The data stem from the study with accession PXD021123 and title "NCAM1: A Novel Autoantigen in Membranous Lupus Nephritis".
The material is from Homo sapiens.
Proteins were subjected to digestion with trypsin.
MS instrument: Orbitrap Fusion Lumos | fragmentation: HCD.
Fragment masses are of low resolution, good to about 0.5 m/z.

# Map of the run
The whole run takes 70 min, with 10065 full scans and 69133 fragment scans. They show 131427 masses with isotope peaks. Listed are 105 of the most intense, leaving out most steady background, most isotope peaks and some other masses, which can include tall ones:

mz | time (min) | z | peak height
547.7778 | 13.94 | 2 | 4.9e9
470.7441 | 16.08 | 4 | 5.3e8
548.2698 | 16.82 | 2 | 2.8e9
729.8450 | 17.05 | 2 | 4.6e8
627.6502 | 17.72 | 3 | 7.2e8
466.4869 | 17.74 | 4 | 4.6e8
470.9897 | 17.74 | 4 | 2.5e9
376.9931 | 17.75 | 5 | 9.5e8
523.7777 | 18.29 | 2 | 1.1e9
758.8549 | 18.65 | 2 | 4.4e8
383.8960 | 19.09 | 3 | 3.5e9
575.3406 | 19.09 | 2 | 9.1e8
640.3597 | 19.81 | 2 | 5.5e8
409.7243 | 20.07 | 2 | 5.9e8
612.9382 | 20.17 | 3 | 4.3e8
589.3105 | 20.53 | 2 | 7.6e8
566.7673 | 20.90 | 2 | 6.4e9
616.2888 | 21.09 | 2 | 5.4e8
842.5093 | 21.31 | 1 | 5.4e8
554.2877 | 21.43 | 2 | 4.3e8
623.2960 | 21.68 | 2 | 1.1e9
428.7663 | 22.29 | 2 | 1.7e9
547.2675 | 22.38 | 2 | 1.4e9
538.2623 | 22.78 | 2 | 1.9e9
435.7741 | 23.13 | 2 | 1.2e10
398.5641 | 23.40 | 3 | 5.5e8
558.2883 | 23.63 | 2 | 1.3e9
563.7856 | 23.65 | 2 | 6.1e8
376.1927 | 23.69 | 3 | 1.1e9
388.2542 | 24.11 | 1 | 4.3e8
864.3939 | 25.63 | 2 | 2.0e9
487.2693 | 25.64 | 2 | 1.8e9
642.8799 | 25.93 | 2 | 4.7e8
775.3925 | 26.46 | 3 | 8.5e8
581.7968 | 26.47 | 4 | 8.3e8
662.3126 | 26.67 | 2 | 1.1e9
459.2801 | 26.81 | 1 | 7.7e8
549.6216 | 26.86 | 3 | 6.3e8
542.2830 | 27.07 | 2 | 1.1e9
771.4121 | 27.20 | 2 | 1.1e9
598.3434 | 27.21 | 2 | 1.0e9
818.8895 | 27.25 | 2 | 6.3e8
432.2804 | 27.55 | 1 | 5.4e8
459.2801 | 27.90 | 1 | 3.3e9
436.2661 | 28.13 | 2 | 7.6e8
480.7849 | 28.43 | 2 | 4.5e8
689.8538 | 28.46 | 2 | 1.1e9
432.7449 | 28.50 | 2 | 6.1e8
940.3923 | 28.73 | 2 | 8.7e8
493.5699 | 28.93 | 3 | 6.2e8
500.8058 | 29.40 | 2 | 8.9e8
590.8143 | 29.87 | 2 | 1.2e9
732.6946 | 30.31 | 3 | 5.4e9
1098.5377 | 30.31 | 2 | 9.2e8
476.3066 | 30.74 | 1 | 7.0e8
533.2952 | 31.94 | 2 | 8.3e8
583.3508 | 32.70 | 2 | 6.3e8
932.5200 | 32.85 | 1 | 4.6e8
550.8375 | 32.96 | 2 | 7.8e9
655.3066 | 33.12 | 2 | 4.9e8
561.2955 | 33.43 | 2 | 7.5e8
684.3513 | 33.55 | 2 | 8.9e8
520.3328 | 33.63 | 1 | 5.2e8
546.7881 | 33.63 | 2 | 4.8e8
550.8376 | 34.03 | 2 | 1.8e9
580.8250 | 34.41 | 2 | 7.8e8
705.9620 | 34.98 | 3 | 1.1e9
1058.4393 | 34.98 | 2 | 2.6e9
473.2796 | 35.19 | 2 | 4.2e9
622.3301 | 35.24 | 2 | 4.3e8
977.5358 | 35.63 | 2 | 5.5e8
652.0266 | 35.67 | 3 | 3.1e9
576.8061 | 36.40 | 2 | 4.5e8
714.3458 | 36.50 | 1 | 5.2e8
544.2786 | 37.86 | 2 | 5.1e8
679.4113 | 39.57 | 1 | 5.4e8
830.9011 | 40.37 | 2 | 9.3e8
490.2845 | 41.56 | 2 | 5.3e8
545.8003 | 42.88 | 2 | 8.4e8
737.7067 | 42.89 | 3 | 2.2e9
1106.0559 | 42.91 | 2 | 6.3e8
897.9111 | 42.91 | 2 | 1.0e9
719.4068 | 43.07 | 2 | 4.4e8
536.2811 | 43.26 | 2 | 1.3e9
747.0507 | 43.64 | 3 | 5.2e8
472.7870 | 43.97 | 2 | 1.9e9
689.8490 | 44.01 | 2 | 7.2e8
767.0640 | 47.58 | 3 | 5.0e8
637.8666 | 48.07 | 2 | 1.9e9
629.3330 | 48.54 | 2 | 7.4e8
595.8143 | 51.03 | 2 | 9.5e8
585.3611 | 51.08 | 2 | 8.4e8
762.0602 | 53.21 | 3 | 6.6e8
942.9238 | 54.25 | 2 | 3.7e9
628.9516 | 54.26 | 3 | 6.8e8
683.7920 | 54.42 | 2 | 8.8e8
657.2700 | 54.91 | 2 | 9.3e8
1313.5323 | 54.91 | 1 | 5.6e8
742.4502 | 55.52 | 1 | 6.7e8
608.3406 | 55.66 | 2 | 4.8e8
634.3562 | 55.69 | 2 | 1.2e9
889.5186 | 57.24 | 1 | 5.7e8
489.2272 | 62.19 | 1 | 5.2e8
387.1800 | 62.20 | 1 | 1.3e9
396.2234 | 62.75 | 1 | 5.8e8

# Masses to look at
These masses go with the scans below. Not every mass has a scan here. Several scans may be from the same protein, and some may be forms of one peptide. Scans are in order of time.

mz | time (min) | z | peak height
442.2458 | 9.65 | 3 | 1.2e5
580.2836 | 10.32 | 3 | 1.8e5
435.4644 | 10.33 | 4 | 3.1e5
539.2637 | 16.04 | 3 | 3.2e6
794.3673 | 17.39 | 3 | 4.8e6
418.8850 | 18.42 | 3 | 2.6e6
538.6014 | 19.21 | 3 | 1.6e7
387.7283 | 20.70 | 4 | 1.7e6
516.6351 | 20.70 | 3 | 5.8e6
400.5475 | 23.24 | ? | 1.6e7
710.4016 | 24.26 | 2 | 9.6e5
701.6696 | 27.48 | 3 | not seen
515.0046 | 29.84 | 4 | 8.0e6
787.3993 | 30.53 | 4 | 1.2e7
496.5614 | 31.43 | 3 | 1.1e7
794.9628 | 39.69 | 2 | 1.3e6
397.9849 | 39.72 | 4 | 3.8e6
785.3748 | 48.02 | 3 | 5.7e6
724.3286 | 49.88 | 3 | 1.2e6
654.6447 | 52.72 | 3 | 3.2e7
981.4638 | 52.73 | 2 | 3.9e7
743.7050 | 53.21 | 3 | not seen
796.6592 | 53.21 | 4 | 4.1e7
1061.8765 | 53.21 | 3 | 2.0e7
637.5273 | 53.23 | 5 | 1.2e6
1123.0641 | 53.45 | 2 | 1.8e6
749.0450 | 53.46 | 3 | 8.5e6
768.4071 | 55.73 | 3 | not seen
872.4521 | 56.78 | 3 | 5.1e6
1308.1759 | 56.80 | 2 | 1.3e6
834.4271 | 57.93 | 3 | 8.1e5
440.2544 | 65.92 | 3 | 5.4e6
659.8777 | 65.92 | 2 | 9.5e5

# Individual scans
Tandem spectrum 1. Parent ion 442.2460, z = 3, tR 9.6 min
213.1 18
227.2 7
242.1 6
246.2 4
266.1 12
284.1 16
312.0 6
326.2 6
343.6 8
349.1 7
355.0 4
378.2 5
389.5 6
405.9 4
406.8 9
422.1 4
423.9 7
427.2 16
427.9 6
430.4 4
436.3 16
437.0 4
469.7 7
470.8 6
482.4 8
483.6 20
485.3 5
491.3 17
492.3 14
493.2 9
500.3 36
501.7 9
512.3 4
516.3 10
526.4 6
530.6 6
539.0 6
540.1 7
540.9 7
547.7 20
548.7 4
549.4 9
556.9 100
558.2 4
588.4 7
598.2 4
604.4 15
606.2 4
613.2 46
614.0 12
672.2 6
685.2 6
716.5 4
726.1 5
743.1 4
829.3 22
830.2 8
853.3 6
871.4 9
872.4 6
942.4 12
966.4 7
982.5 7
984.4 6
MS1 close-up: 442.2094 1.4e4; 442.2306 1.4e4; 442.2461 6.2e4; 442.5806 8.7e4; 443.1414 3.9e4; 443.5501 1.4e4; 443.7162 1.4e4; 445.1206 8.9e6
Peptide: VLLQGK[Methyl]GDSEHK
Conf.: more likely than not, 70%
Could also be: VLLQGKGD[Methyl]SEHK (less likely, 10%); VLLQGKGDSE[Methyl]HK (less likely, 10%)
Protein: Myosin-9 (MYH9, P35579)
Peak assignments for the leading candidate: y2 +HK = 284.1, y6 = 672.2, y8 +GK[Methyl] = 871.4, y10++ +LQ = 556.9, y11++ +L = 613.2, b2 +VL = 213.1, b3 +L = 326.2, y2-H2O = 266.1, y5-NH3 = 598.2, y8-H2O++ = 427.2, y9-H2O++ = 491.3, y10-H2O++ = 547.7, y11-H2O++ = 604.4, y4 or y9++ = 500.3, y8 iso1 = 872.4

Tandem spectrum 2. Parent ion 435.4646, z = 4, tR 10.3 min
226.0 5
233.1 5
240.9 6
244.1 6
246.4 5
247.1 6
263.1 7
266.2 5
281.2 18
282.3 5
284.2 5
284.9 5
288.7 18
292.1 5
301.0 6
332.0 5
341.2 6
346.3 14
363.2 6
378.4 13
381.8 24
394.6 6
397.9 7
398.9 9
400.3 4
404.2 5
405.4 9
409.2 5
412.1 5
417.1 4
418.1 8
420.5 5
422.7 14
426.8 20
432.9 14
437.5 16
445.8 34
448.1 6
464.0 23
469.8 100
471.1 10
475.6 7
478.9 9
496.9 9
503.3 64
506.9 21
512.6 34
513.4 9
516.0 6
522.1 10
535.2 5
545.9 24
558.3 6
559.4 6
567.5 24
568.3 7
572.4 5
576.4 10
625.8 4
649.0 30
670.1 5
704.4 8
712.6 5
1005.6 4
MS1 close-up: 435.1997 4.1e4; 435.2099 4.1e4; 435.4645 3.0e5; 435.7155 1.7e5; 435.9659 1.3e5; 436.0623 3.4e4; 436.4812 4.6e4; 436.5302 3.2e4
Peptide: NAEQYKDQADK[Methyl]ASTR
Conf.: highly likely, 85%
Protein: Myosin-9 (MYH9, P35579)
Peak assignments: y3 +STR = 363.2, y5 +K[Methyl]A = 576.4, y5++ = 288.7, y7++ +AD = 381.8, y8++ +Q = 445.8, y9 +D = 1005.6, y9++ = 503.3, y10++ +K = 567.5, y11++ +Y = 649.0, y11+++ = 432.9, y12-H2O+++ = 469.8, y6++ or y3-NH3 = 346.3

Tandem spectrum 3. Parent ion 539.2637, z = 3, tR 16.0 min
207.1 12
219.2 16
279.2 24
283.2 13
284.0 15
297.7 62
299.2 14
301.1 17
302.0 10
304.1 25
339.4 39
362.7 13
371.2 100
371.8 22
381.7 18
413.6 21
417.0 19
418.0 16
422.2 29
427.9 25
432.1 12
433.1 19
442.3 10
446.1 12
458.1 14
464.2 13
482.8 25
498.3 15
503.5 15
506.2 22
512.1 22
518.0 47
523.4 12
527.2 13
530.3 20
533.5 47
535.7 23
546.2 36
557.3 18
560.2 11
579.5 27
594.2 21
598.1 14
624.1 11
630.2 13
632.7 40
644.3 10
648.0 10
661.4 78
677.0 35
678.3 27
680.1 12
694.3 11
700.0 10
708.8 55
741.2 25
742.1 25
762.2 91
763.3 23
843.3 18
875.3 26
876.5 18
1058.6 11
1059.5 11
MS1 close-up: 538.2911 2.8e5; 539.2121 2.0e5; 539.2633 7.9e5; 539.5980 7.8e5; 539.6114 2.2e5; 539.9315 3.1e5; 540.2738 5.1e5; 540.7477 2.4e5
Peptide: NK[Methyl]HEAM[Oxidation]ITDLEER
Conf.: highly likely, 85%
Protein: Myosin-9 (MYH9, P35579)
Peak assignments: y2 +ER = 304.1, y3 +E = 433.1, y4 +L = 546.2, y5 +D = 661.4, y6 +T = 762.2, y6++ = 381.7, y7 +I = 875.3, b5 = 594.2, b5++ = 297.7, b6 +M[Oxidation] = 741.2, b6++ = 371.2, b7++ +I = 427.9, b9++ +TD = 535.7, y5-NH3 = 644.3, b4-NH3 = 506.2, precursor-H2O+++ = 533.5, y6 iso1 = 763.3, y7 iso1 = 876.5

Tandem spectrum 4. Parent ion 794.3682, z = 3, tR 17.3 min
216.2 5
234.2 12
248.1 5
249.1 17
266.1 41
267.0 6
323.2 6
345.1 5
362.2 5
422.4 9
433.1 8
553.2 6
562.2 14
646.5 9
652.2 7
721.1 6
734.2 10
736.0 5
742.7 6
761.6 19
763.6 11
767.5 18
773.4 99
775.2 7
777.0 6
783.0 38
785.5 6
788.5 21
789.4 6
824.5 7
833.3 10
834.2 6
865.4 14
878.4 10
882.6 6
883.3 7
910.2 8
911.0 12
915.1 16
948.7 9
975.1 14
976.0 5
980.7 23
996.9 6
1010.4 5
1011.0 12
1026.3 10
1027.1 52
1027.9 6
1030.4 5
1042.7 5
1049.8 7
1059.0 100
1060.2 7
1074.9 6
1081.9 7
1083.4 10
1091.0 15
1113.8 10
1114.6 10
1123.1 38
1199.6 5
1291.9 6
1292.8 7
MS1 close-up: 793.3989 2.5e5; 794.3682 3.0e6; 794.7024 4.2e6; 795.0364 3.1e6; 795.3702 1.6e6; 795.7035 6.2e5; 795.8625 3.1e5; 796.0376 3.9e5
Peptide: no reliable match

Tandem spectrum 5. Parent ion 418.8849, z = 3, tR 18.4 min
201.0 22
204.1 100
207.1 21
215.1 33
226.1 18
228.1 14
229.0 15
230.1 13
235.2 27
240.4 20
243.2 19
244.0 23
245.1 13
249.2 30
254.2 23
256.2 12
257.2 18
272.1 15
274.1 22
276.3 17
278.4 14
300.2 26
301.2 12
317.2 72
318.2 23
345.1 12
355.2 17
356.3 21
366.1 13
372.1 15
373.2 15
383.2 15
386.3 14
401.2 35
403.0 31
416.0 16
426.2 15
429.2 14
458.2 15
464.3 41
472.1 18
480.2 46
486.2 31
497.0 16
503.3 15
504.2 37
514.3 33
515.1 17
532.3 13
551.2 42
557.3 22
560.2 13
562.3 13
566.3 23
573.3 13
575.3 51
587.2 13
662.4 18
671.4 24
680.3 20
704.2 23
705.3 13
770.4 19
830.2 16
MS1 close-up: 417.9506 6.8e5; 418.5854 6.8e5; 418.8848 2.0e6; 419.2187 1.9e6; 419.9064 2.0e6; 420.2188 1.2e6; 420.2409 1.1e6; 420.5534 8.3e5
Peptide: MK[Methyl]ETAEAYLGK
Conf.: highly likely, 85%
Protein: Endoplasmic reticulum chaperone BiP (HSPA5, P11021)
Peak assignments: y2 +GK = 204.1, y3 +L = 317.2, y4 +Y = 480.2, y5 +A = 551.2, y5++ = 276.3, y6 +E = 680.3, y10++ = 562.3, b2 +MK[Methyl] = 274.1, b3 +E = 403.0, b4 +T = 504.2, b5 +A = 575.3, b6 +E = 704.2, b4-H2O = 486.2, b6 iso1 = 705.3

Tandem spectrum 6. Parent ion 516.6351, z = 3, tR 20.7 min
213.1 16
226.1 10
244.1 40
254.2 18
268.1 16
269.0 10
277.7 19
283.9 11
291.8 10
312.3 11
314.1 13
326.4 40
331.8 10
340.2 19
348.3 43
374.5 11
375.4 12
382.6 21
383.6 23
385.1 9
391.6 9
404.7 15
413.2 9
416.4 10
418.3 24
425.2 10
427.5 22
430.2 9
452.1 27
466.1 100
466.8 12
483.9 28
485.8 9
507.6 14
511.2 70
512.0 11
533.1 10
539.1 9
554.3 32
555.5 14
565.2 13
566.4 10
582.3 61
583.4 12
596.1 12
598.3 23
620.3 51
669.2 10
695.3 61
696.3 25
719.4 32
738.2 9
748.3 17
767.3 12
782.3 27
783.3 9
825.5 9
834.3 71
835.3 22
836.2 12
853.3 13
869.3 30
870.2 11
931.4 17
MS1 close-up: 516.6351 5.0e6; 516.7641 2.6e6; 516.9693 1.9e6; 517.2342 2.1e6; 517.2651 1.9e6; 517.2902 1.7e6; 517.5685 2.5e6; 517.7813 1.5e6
Peptide: KRPSLPSSPSPGLPK
Conf.: almost certain, 99%
Protein: Transforming growth factor beta-1-induced transcript 1 protein (TGFB1I1, O43294)
Peak assignments: y2 +PK = 244.1, y5 +PGL = 511.2, y6 +S = 598.3, y7 +P = 695.3, y7++ = 348.3, y8 +S = 782.3, y8++ = 391.6, y9 +S = 869.3, y10++ +P = 483.9, b5 = 582.3, b5++ = 291.8, b8 +PSS = 853.3, b12++ = 596.1, b2-NH3 = 268.1, b4-NH3 = 452.1, b8-H2O++ = 418.3, b9-H2O++ = 466.8, a5 = 554.3, b6++ or y3-NH3 = 340.2, y5 iso1 = 512.0, b5 iso1 = 583.4, y7 iso1 = 696.3, y8 iso1 = 783.3, y9 iso1 = 870.2

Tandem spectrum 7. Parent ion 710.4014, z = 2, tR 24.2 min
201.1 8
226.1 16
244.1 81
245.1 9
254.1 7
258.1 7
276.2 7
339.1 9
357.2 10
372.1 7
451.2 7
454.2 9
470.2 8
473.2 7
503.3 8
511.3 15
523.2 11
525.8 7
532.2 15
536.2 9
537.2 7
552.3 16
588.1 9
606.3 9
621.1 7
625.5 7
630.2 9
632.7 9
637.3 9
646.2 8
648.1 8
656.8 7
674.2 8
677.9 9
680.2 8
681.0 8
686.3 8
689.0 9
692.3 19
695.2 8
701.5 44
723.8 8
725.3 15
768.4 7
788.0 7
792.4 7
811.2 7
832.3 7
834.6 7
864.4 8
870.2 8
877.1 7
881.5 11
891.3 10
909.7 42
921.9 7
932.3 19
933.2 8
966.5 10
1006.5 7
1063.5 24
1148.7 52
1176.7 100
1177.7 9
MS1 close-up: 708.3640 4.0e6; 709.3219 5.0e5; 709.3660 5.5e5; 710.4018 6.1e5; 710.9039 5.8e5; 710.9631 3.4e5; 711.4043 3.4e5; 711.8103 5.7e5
Relative to scan 6, this peptide measures about 128.10 Da lighter. Recurring here: that scan's y2 and y5. Moved by the same mass: scan 6's b5 to 454.2 (b4 here), b8 to 725.3 (b7 here).
Peptide: RPSLPSSPSPGLPK
Conf.: almost certain, 99%
Protein: Transforming growth factor beta-1-induced transcript 1 protein (TGFB1I1, O43294)
Peak assignments: y2 +PK = 244.1, y3 +L = 357.2, y5 +PG = 511.3, y10 = 966.5, b2 +RP = 254.1, b4 +SL = 454.2, b7 +PSS = 725.3, b10 +PSP = 1006.5, b11 +G = 1063.5, b12 +L = 1176.7, b13++ +P = 637.3, a9 = 881.5, a2 or y2-H2O = 226.1, a5 or b11-H2O++ = 523.2, a12 or y12-H2O = 1148.7, precursor-H2O++ = 701.5, b12 iso1 = 1177.7

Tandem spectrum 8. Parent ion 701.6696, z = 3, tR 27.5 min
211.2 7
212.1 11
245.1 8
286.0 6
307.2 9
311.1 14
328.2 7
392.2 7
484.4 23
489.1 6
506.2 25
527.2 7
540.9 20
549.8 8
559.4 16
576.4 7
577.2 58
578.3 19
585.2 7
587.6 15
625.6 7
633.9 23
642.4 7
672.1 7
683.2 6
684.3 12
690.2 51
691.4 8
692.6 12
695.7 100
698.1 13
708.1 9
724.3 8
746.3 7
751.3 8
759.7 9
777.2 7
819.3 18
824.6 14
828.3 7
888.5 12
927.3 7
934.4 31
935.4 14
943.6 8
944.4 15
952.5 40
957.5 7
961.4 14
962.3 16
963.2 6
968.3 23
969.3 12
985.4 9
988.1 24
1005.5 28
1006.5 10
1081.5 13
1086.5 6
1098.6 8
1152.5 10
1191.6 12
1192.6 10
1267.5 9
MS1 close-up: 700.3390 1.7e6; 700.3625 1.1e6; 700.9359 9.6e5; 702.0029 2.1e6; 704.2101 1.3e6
Peptide: no confident match

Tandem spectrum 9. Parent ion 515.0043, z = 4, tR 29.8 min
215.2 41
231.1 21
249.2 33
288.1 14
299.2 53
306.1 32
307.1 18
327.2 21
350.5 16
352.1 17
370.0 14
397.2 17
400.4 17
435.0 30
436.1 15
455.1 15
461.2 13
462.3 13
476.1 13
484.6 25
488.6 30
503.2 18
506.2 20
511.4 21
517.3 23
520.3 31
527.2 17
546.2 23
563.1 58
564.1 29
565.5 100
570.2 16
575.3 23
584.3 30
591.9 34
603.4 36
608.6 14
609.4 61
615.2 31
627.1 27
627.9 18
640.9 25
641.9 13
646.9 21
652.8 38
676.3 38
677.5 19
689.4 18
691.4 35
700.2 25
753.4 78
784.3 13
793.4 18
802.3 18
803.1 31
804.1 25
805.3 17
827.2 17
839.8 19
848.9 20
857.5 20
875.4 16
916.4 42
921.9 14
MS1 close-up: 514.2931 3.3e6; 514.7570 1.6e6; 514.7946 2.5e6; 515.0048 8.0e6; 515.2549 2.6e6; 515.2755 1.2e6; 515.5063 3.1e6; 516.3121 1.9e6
Peptide: TLEEEAK[Methyl]THEAQIQEMR
Conf.: more likely than not, 70%
Could also be: TLEEEAKTHE[Methyl]AQIQEMR (less likely, 10%)
Protein: Myosin-9 (MYH9, P35579), if the peptide is right
Peak assignments for the leading candidate: y2 +MR = 306.1, y3 +E = 435.0, y4 +Q = 563.1, y5 +I = 676.3, y7 +AQ = 875.4, y15++ = 921.9, y15+++ = 615.2, y16+++ +L = 652.8, b2 +TL = 215.2, b8 = 916.4, b9++ +H = 527.2, b10++ +E = 591.9, b12++ +AQ = 691.4, y2-H2O = 288.1, y4-NH3 = 546.2, y14++ or y7-H2O = 857.5, y4 iso1 = 564.1, y5 iso1 = 677.5

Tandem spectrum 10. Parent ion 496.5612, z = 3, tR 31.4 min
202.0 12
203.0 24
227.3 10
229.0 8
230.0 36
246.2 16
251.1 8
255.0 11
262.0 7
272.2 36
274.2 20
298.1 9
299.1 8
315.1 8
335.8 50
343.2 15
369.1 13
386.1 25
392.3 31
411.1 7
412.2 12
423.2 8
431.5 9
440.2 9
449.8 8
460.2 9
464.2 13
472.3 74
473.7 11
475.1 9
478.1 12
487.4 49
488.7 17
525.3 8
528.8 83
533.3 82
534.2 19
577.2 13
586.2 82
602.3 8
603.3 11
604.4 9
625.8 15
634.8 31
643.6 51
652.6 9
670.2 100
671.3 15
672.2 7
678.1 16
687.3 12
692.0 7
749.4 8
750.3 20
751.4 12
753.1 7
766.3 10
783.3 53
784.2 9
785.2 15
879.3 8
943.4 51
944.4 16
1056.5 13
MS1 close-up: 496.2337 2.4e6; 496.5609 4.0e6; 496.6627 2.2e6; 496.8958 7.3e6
Peptide: DSNN[Deamidated]LC[Carbamidomethyl]LHFNPR
Conf.: highly likely, 90%
Could also be: DSN[Deamidated]NLC[Carbamidomethyl]LHFNPR (less likely, 10%)
Protein: Galectin-1 (LGALS1, P09382)
Peak assignments for the leading candidate: y2 +PR = 272.2, y3 +N = 386.1, y4 +F = 533.3, y5 +H = 670.2, y5++ = 335.8, y6 +L = 783.3, y6++ = 392.3, y6+++ = 262.0, y7 +C[Carbamidomethyl] = 943.4, y7++ = 472.3, y7+++ = 315.1, y8 +L = 1056.5, y8++ = 528.8, y9++ +N[Deamidated] = 586.2, y10++ +N = 643.6, b2 +DS = 203.0, b8++ = 478.1, y2-NH3 = 255.0, y3-NH3 = 369.1, y6-NH3 = 766.3, y4 iso1 = 534.2, y5 iso1 = 671.3, y6 iso1 = 784.2, y7 iso1 = 944.4

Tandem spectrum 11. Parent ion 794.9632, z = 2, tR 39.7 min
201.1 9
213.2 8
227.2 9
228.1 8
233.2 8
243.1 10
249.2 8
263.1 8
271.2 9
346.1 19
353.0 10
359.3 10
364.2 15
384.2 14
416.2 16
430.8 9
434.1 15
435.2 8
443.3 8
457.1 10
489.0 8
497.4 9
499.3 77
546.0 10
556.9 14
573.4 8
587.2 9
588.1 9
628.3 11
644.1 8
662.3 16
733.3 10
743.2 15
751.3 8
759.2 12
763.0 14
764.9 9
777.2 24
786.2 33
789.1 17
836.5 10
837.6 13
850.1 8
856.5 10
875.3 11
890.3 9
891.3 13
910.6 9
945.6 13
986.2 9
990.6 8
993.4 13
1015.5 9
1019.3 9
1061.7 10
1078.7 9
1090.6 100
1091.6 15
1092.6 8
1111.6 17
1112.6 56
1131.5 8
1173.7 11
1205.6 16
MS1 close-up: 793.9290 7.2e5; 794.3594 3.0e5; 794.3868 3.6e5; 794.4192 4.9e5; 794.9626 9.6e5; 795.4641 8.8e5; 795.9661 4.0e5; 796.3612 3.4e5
Peptide: AGK[Methyl]LDPHLVLDQLR
Conf.: highly likely, 85%
Protein: Myosin-9 (MYH9, P35579) (or a close relative)
Peak assignments: y3 +QLR = 416.2, y7 = 856.5, y8 +H = 993.4, y8++ = 497.4, y9 +P = 1090.6, y9++ = 546.0, y10 +D = 1205.6, b3 +AGK[Methyl] = 271.2, b4 +L = 384.2, b5 +D = 499.3, b7 +PH = 733.3, b9 +LV = 945.6, b11 +LD = 1173.7, a3 = 243.1, precursor-H2O++ = 786.2, y9 iso1 = 1091.6

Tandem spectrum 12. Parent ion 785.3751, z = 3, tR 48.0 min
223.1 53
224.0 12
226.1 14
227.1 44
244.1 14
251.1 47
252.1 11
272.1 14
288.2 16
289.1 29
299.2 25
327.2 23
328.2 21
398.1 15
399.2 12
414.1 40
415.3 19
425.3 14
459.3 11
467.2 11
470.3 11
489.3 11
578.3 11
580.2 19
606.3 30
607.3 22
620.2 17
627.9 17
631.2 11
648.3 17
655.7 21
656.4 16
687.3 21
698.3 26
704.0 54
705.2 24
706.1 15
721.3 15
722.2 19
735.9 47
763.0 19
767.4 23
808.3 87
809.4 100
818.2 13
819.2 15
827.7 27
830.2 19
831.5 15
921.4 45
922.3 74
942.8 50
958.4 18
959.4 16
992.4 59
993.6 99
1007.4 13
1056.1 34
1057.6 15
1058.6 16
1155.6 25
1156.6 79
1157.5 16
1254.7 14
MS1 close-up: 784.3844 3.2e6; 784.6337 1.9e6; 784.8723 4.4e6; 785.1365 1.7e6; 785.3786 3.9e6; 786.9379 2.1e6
Peptide: ENPETEEDVGPVVQ[Deamidated]HIYELR
Conf.: highly likely, 95%
Protein: Integrin alpha-V (ITGAV, P06756)
Peak assignments: y2 +LR = 288.2, y4 +YE = 580.2, y8 = 1058.6, y10 +PV = 1254.7, y10++ = 627.9, y11++ +G = 656.4, y16++ = 942.8, y17++ +E = 1007.4, y18++ +P = 1056.1, b2 +EN = 244.1, b4 +PE = 470.3, b13++ = 698.3, b14++ +Q[Deamidated] = 763.0, b2-H2O = 226.1, b2-NH3 = 227.1

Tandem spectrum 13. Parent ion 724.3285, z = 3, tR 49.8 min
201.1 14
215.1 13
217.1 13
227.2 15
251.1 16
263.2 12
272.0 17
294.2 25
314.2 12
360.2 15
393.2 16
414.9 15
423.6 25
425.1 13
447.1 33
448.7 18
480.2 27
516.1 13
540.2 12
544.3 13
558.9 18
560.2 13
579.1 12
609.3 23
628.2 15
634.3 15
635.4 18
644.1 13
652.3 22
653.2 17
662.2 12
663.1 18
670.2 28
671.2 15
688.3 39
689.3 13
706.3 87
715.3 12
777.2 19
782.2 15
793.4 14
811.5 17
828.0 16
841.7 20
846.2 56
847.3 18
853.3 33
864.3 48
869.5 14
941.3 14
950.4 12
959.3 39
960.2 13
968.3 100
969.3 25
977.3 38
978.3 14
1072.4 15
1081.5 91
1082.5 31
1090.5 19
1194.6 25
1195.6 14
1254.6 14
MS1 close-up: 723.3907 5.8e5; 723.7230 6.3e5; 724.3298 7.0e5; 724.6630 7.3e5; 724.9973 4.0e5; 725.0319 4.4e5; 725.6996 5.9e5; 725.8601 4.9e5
Peptide: P[Oxidation]SMDSEGGSLLLDEDSEVFK
Conf.: about even, 60%
Could also be: PSM[Oxidation]DSEGGSLLLDEDSEVFK (about even, 40%)
Protein: PDZ and LIM domain protein 2 (PDLIM2, Q96JY6)
Peak assignments for the leading candidate: y2 +FK = 294.2, y3 +V = 393.2, y5 +SE = 609.3, y7 +ED = 853.3, y8 +D = 968.3, y9 +L = 1081.5, y10 +L = 1194.6, b2 +P[Oxidation]S = 201.1, b4 +MD = 447.1, b6 +SE = 663.1, b8 +GG = 777.2, b9 +S = 864.3, b10 +L = 977.3, b11 +L = 1090.5, y8-H2O = 950.4, b5-H2O = 516.1, b9-H2O = 846.2, b10-H2O++ = 480.2, b11-H2O = 1072.4, b14-H2O++ = 715.3, b9-H2O iso1 = 847.3, y8 iso1 = 969.3, b10 iso1 = 978.3, y9 iso1 = 1082.5, y10 iso1 = 1195.6

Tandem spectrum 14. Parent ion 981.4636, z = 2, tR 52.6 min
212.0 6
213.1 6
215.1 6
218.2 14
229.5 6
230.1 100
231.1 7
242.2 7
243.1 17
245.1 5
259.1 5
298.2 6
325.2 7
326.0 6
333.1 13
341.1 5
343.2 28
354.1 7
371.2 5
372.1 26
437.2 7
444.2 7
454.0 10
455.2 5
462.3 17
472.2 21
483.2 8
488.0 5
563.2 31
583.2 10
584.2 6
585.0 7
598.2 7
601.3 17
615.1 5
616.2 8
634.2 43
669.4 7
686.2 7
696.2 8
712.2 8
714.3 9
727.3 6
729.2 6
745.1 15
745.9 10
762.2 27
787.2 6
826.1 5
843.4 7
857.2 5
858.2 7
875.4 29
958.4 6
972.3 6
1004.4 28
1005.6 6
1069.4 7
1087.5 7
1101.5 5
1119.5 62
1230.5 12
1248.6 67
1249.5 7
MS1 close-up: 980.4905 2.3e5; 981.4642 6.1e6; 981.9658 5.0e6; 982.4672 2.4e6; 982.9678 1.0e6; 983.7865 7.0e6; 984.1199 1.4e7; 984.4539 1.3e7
Peptide: TQLEELEDELQATEDAK
Conf.: almost certain, 99%
Protein: Myosin-9 (MYH9, P35579) (or a close relative)
Peak assignments: y2 +AK = 218.2, y3 +D = 333.1, y4 +E = 462.3, y5 +T = 563.2, y6 +A = 634.2, y7 +Q = 762.2, y8 +L = 875.4, y9 +E = 1004.4, y10 +D = 1119.5, y11 +E = 1248.6, b2 +TQ = 230.1, b3 +L = 343.2, b4 +E = 472.2, b5 +E = 601.3, b6 +L = 714.3, b7 +E = 843.4, b8 +D = 958.4, b9 +E = 1087.5, y6-H2O = 616.2, y10-H2O = 1101.5, y11-H2O = 1230.5, b2-H2O = 212.0, b3-H2O = 325.2, b5-H2O = 583.2, b6-H2O = 696.2, b9-H2O = 1069.4, y9 iso1 = 1005.6, y11 iso1 = 1249.5

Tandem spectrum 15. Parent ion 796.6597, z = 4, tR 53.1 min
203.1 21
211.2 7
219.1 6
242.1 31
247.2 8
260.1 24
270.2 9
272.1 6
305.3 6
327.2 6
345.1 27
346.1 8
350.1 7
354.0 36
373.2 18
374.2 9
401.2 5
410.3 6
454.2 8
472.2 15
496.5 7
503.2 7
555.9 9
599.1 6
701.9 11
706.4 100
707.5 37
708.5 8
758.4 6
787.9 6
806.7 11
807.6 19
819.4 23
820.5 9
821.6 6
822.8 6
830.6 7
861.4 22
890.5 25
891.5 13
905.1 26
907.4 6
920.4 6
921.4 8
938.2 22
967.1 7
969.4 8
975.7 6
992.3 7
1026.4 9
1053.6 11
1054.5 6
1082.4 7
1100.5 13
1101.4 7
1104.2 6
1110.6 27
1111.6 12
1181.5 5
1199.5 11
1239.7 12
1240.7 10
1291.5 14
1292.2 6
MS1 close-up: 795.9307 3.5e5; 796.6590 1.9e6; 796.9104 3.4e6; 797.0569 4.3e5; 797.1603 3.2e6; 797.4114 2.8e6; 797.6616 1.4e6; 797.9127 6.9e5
Peptide: TTGIVMDSGDGVTHTVPIYEGYALPHAILR
Conf.: almost certain, 99%
Protein: Actin, cytoplasmic 2 (ACTG1, P63261) (or a close relative)
Peak assignments: y3 +ILR = 401.2, y5++ +HA = 305.3, y6 +P = 706.4, y6++ = 354.0, y7 +L = 819.4, y7++ = 410.3, y8 +A = 890.5, y9 +Y = 1053.6, y10 +G = 1110.6, y10++ = 555.9, y11 +E = 1239.7, y12++ +Y = 701.9, y13++ +I = 758.4, y16++ +TVP = 907.4, y18++ +TH = 1026.4, y20++ +GV = 1104.2, y24++ = 1291.5, y24+++ = 861.4, y26+++ +VM = 938.2, b2 +TT = 203.1, b3 +G = 260.1, b4 +I = 373.2, y2-H2O = 270.2, b3-H2O = 242.1, a4 = 345.1, b5 or y4 = 472.2, y25+++ or b26+++ = 905.1, y6 iso1 = 707.5, y7 iso1 = 820.5, y9 iso1 = 1054.5, y10 iso1 = 1111.6, y11 iso1 = 1240.7

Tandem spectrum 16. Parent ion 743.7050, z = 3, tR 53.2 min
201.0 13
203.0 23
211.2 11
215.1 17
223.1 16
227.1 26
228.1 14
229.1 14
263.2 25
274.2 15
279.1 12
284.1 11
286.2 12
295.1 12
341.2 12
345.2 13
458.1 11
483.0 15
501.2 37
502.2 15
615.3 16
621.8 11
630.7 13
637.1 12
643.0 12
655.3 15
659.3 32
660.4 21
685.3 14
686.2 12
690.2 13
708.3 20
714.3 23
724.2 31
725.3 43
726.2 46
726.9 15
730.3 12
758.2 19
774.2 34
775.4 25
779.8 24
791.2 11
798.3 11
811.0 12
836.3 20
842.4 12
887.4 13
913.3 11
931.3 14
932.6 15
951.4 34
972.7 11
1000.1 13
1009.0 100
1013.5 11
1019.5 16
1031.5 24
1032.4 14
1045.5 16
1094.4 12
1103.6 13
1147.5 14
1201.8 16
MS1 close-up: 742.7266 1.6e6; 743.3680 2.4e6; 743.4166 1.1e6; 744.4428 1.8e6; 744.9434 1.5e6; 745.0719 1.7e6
Peptide: SEGALQVLDGEVGSLDGTPQTR
Conf.: almost certain, 99%
Protein: KN motif and ankyrin repeat domain-containing protein 3 (KANK3, Q6NY19)
Peak assignments: y4 = 501.2, y6 +GT = 659.3, y7 +D = 774.2, y8 +L = 887.4, y10 +GS = 1031.5, y12++ +EV = 630.7, b3 +SEG = 274.2, b4 +A = 345.2, b5 +L = 458.1, b7 +QV = 685.3, b8 +L = 798.3, b9 or b19++ = 913.3, y4 iso1 = 502.2, y10 iso1 = 1032.4

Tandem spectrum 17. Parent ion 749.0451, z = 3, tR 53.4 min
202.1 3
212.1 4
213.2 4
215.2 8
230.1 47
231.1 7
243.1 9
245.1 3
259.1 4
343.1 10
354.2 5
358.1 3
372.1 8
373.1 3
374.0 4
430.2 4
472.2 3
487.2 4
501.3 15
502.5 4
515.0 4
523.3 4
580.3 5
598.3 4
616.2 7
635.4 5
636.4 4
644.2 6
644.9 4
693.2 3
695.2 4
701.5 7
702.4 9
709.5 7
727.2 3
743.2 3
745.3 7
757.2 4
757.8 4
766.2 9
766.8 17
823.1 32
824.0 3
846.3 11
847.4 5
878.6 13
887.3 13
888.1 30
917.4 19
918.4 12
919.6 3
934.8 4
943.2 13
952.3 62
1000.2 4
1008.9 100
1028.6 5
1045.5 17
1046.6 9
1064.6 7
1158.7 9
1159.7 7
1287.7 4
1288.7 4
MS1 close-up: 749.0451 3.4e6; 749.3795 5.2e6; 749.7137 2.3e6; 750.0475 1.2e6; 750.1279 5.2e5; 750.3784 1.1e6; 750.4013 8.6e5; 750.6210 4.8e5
Compared with scan 14, this peptide measures about 283.20 Da heavier. Recurring here: scan 14's b2, b3 and b4. Moved by the same mass: scan 14's y2 to 501.3 (y4 here), y3 to 616.2 (y5 here), y4 to 745.3 (y6 here), y5 to 846.3 (y7 here), y6 to 917.4 (y8 here).
Peptide: TQLEELEDELQATEDAK[Methyl]LR
Conf.: highly likely, 90%
Protein: Myosin-9 (MYH9, P35579) (or a close relative)
Peak assignments: y3 +K[Methyl]LR = 430.2, y4 +A = 501.3, y5 +D = 616.2, y6 +E = 745.3, y7 +T = 846.3, y8 +A = 917.4, y9 +Q = 1045.5, y9++ = 523.3, y10 +L = 1158.7, y11 +E = 1287.7, y11++ = 644.2, y13++ +ED = 766.8, y14++ +L = 823.1, y15++ +E = 887.3, y16++ +E = 952.3, y17++ +L = 1008.9, b2 +TQ = 230.1, b3 +L = 343.1, b4 +E = 472.2, y5-H2O = 598.3, y6-H2O = 727.2, y15-H2O++ = 878.6, b2-H2O = 212.1, a2 = 202.1, y16-H2O++ or y16-NH3++ = 943.2, y7 iso1 = 847.4, y8 iso1 = 918.4, y9 iso1 = 1046.6, y10 iso1 = 1159.7

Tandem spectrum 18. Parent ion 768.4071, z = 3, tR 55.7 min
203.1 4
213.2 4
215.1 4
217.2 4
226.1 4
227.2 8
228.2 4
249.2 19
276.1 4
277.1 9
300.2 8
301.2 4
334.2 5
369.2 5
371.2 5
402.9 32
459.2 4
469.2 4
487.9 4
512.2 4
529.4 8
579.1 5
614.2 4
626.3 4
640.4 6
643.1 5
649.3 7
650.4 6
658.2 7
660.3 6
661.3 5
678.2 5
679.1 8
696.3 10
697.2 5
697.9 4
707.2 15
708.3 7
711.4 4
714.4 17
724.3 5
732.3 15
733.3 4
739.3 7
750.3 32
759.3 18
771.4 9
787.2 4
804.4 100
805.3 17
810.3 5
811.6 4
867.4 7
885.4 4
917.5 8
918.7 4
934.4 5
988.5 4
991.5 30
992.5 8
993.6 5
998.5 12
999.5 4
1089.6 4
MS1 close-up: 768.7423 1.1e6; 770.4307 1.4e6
Peptide: not identified

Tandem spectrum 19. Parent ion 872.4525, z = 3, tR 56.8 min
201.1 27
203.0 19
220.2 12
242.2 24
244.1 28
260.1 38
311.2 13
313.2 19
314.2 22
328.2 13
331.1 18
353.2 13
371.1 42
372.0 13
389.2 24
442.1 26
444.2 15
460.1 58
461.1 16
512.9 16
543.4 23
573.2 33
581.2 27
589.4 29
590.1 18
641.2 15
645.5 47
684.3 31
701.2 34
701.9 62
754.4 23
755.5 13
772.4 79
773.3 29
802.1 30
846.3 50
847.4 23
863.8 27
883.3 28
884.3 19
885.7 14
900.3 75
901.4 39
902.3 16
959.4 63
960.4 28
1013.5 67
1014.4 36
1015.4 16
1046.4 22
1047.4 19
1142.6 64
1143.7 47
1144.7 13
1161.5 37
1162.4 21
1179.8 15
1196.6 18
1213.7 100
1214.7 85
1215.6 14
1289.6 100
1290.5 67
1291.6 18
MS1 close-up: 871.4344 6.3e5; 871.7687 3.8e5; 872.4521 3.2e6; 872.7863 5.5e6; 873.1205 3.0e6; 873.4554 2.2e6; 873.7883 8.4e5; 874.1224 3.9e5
Peptide: KLEGDSTDLSDQIAELQAQIAELK
Conf.: almost certain, 99%
Protein: Myosin-9 (MYH9, P35579)
Peak assignments: y2 +LK = 260.1, y3 +E = 389.2, y4 +A = 460.1, y5 +I = 573.2, y7 +AQ = 772.4, y8 +Q = 900.3, y9 +L = 1013.5, y10 +E = 1142.6, y11 +A = 1213.7, y16++ = 885.7, b2 +KL = 242.2, b3 +E = 371.1, b8 = 846.3, b9 +L = 959.4, b10 +S = 1046.4, b11 +D = 1161.5, b11++ = 581.2, b12 +Q = 1289.6, b12++ = 645.5, b13++ +I = 701.9, b15++ +AE = 802.1, y6-NH3 = 684.3, y7-H2O = 754.4, y11-NH3 = 1196.6, b3-H2O = 353.2, b3 iso1 = 372.0, y4 iso1 = 461.1, y7-H2O iso1 = 755.5, y7 iso1 = 773.3, b8 iso1 = 847.4, y8 iso1 = 901.4, b9 iso1 = 960.4, y9 iso1 = 1014.4, y10 iso1 = 1143.7, b11 iso1 = 1162.4, y11 iso1 = 1214.7, b12 iso1 = 1290.5

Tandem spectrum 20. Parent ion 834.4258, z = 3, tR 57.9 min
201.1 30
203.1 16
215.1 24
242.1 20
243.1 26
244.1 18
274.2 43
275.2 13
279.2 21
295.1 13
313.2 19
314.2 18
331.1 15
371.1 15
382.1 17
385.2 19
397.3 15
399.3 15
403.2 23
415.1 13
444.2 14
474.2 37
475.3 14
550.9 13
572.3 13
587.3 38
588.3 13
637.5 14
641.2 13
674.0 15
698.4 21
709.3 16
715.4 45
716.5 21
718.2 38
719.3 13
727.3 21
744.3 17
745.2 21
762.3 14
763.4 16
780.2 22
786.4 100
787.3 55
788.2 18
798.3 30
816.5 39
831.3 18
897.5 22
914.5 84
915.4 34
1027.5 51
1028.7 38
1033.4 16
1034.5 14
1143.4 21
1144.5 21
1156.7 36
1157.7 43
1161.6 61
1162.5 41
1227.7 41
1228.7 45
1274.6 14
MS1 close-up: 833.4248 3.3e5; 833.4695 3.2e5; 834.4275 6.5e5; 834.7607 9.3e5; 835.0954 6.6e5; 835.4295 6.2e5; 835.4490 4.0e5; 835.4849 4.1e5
Peptide: LEGDSTDLSDQIAELQAQIAELK[Methyl]
Conf.: more likely than not, 70%
Could also be: LEGDSTDLSDQIAELQAQIAE[Methyl]LK (less likely, 15%)
Protein: Myosin-9 (MYH9, P35579)
Peak assignments for the leading candidate: y2 +LK[Methyl] = 274.2, y3 +E = 403.2, y4 +A = 474.2, y5 +I = 587.3, y6 +Q = 715.4, y7 +A = 786.4, y8 +Q = 914.5, y9 +L = 1027.5, y10 +E = 1156.7, y11 +A = 1227.7, b2 +LE = 243.1, b4 +GD = 415.1, b7 +STD = 718.2, b8 +L = 831.3, b10 +SD = 1033.4, b11 +Q = 1161.6, b12 +I = 1274.6, y3-H2O = 385.2, y6-NH3 = 698.4, y8-NH3 = 897.5, b11-H2O = 1143.4, b11-H2O++ = 572.3, a2 = 215.1, y4 iso1 = 475.3, y5 iso1 = 588.3, y6 iso1 = 716.5, b7 iso1 = 719.3, y7 iso1 = 787.3, y8 iso1 = 915.4, y9 iso1 = 1028.7, b11 iso1 = 1162.5

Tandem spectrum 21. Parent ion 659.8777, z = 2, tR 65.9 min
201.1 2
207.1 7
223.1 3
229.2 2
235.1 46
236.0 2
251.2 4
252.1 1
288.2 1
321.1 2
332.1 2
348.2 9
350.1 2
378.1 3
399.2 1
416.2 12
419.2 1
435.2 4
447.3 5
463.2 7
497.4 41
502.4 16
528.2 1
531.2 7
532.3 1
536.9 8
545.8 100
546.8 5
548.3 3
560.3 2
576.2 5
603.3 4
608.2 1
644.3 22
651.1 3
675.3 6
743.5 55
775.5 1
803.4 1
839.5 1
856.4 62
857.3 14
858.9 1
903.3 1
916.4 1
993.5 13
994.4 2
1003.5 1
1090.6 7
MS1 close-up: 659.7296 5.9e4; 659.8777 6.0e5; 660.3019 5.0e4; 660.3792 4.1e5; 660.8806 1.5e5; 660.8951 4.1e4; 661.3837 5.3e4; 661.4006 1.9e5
Against scan 11, the neutral mass is about 270.17 Da lighter. Recurring here: that scan's y3, y7, y8, y8++, y9 and y9++. Shifted by that mass: that scan's b5 to 229.2 (b2 here), b7 to 463.2 (b4 here), b9 to 675.3 (b6 here).
Peptide: LDPHLVLDQLR
Conf.: almost certain, 99%
Protein: Myosin-9 (MYH9, P35579) (or a close relative)
Peak assignments: y3 +QLR = 416.2, y4 +D = 531.2, y5 +L = 644.3, y6 +V = 743.5, y7 +L = 856.4, y8 +H = 993.5, y8++ = 497.4, y9 +P = 1090.6, y9++ = 545.8, y10++ +D = 603.3, b2 +LD = 229.2, b4 +PH = 463.2, b5 +L = 576.2, b6 +V = 675.3, y9-H2O++ = 536.9, a2 = 201.1, a4 = 435.2, a5 = 548.3, y4 iso1 = 532.3, y7 iso1 = 857.3, y8 iso1 = 994.4

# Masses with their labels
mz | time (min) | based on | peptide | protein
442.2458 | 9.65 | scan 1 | VLLQGK[Methyl]GDSEHK (site uncertain) | MYH9
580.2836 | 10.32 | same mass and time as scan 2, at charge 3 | NAEQYKDQADK[Methyl]ASTR | MYH9
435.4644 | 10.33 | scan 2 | NAEQYKDQADK[Methyl]ASTR | MYH9
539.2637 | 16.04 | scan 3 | NK[Methyl]HEAM[Oxidation]ITDLEER | MYH9
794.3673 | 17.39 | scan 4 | not assigned | -
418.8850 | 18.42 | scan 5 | MK[Methyl]ETAEAYLGK | HSPA5
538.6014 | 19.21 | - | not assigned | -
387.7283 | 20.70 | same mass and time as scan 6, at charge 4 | KRPSLPSSPSPGLPK | TGFB1I1
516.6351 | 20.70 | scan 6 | KRPSLPSSPSPGLPK | TGFB1I1
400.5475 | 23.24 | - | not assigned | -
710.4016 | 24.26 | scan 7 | RPSLPSSPSPGLPK | TGFB1I1
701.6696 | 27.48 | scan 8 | not assigned | -
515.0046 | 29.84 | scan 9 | TLEEEAK[Methyl]THEAQIQEMR (uncertain) | MYH9, if the peptide is right
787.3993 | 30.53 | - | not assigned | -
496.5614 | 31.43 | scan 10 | DSNN[Deamidated]LC[Carbamidomethyl]LHFNPR (site uncertain) | LGALS1
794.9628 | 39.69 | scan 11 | AGK[Methyl]LDPHLVLDQLR | MYH9 (or a close relative)
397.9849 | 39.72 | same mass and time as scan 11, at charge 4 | AGK[Methyl]LDPHLVLDQLR | MYH9 (or a close relative)
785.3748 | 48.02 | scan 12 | ENPETEEDVGPVVQ[Deamidated]HIYELR | ITGAV
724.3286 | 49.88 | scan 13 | P[Oxidation]SMDSEGGSLLLDEDSEVFK (site uncertain) | PDLIM2
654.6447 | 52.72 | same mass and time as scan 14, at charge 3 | TQLEELEDELQATEDAK | MYH9 (or a close relative)
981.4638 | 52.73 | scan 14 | TQLEELEDELQATEDAK | MYH9 (or a close relative)
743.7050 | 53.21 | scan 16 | SEGALQVLDGEVGSLDGTPQTR | KANK3
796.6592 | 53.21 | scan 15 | TTGIVMDSGDGVTHTVPIYEGYALPHAILR | ACTG1 (or a close relative)
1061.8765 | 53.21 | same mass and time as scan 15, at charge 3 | TTGIVMDSGDGVTHTVPIYEGYALPHAILR | ACTG1 (or a close relative)
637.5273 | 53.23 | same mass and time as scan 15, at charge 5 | TTGIVMDSGDGVTHTVPIYEGYALPHAILR | ACTG1 (or a close relative)
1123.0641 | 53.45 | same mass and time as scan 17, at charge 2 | TQLEELEDELQATEDAK[Methyl]LR | MYH9 (or a close relative)
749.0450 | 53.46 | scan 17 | TQLEELEDELQATEDAK[Methyl]LR | MYH9 (or a close relative)
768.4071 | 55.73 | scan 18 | not assigned | -
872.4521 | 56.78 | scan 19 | KLEGDSTDLSDQIAELQAQIAELK | MYH9
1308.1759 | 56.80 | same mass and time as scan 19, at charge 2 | KLEGDSTDLSDQIAELQAQIAELK | MYH9
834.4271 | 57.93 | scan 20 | LEGDSTDLSDQIAELQAQIAELK[Methyl] (site uncertain) | MYH9
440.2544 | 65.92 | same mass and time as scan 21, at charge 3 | LDPHLVLDQLR | MYH9 (or a close relative)
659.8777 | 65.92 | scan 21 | LDPHLVLDQLR | MYH9 (or a close relative)

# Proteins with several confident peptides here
- Scans 1, 2, 3, 11, 14, 17, 19, 20 and 21: 9 peptides of Myosin-9 (MYH9, P35579). These scans cover residues 680-693, 1023-1035, 1052-1075, 1235-1246, 1539-1557 and 1857-1871 of its 1960 residues. 4 of the peptides could also come from a close relative. Scan 9 may belong here too.
- Scans 6 and 7: 2 peptides of Transforming growth factor beta-1-induced transcript 1 protein (TGFB1I1, O43294). These scans cover residues 134-148 of its 461 residues.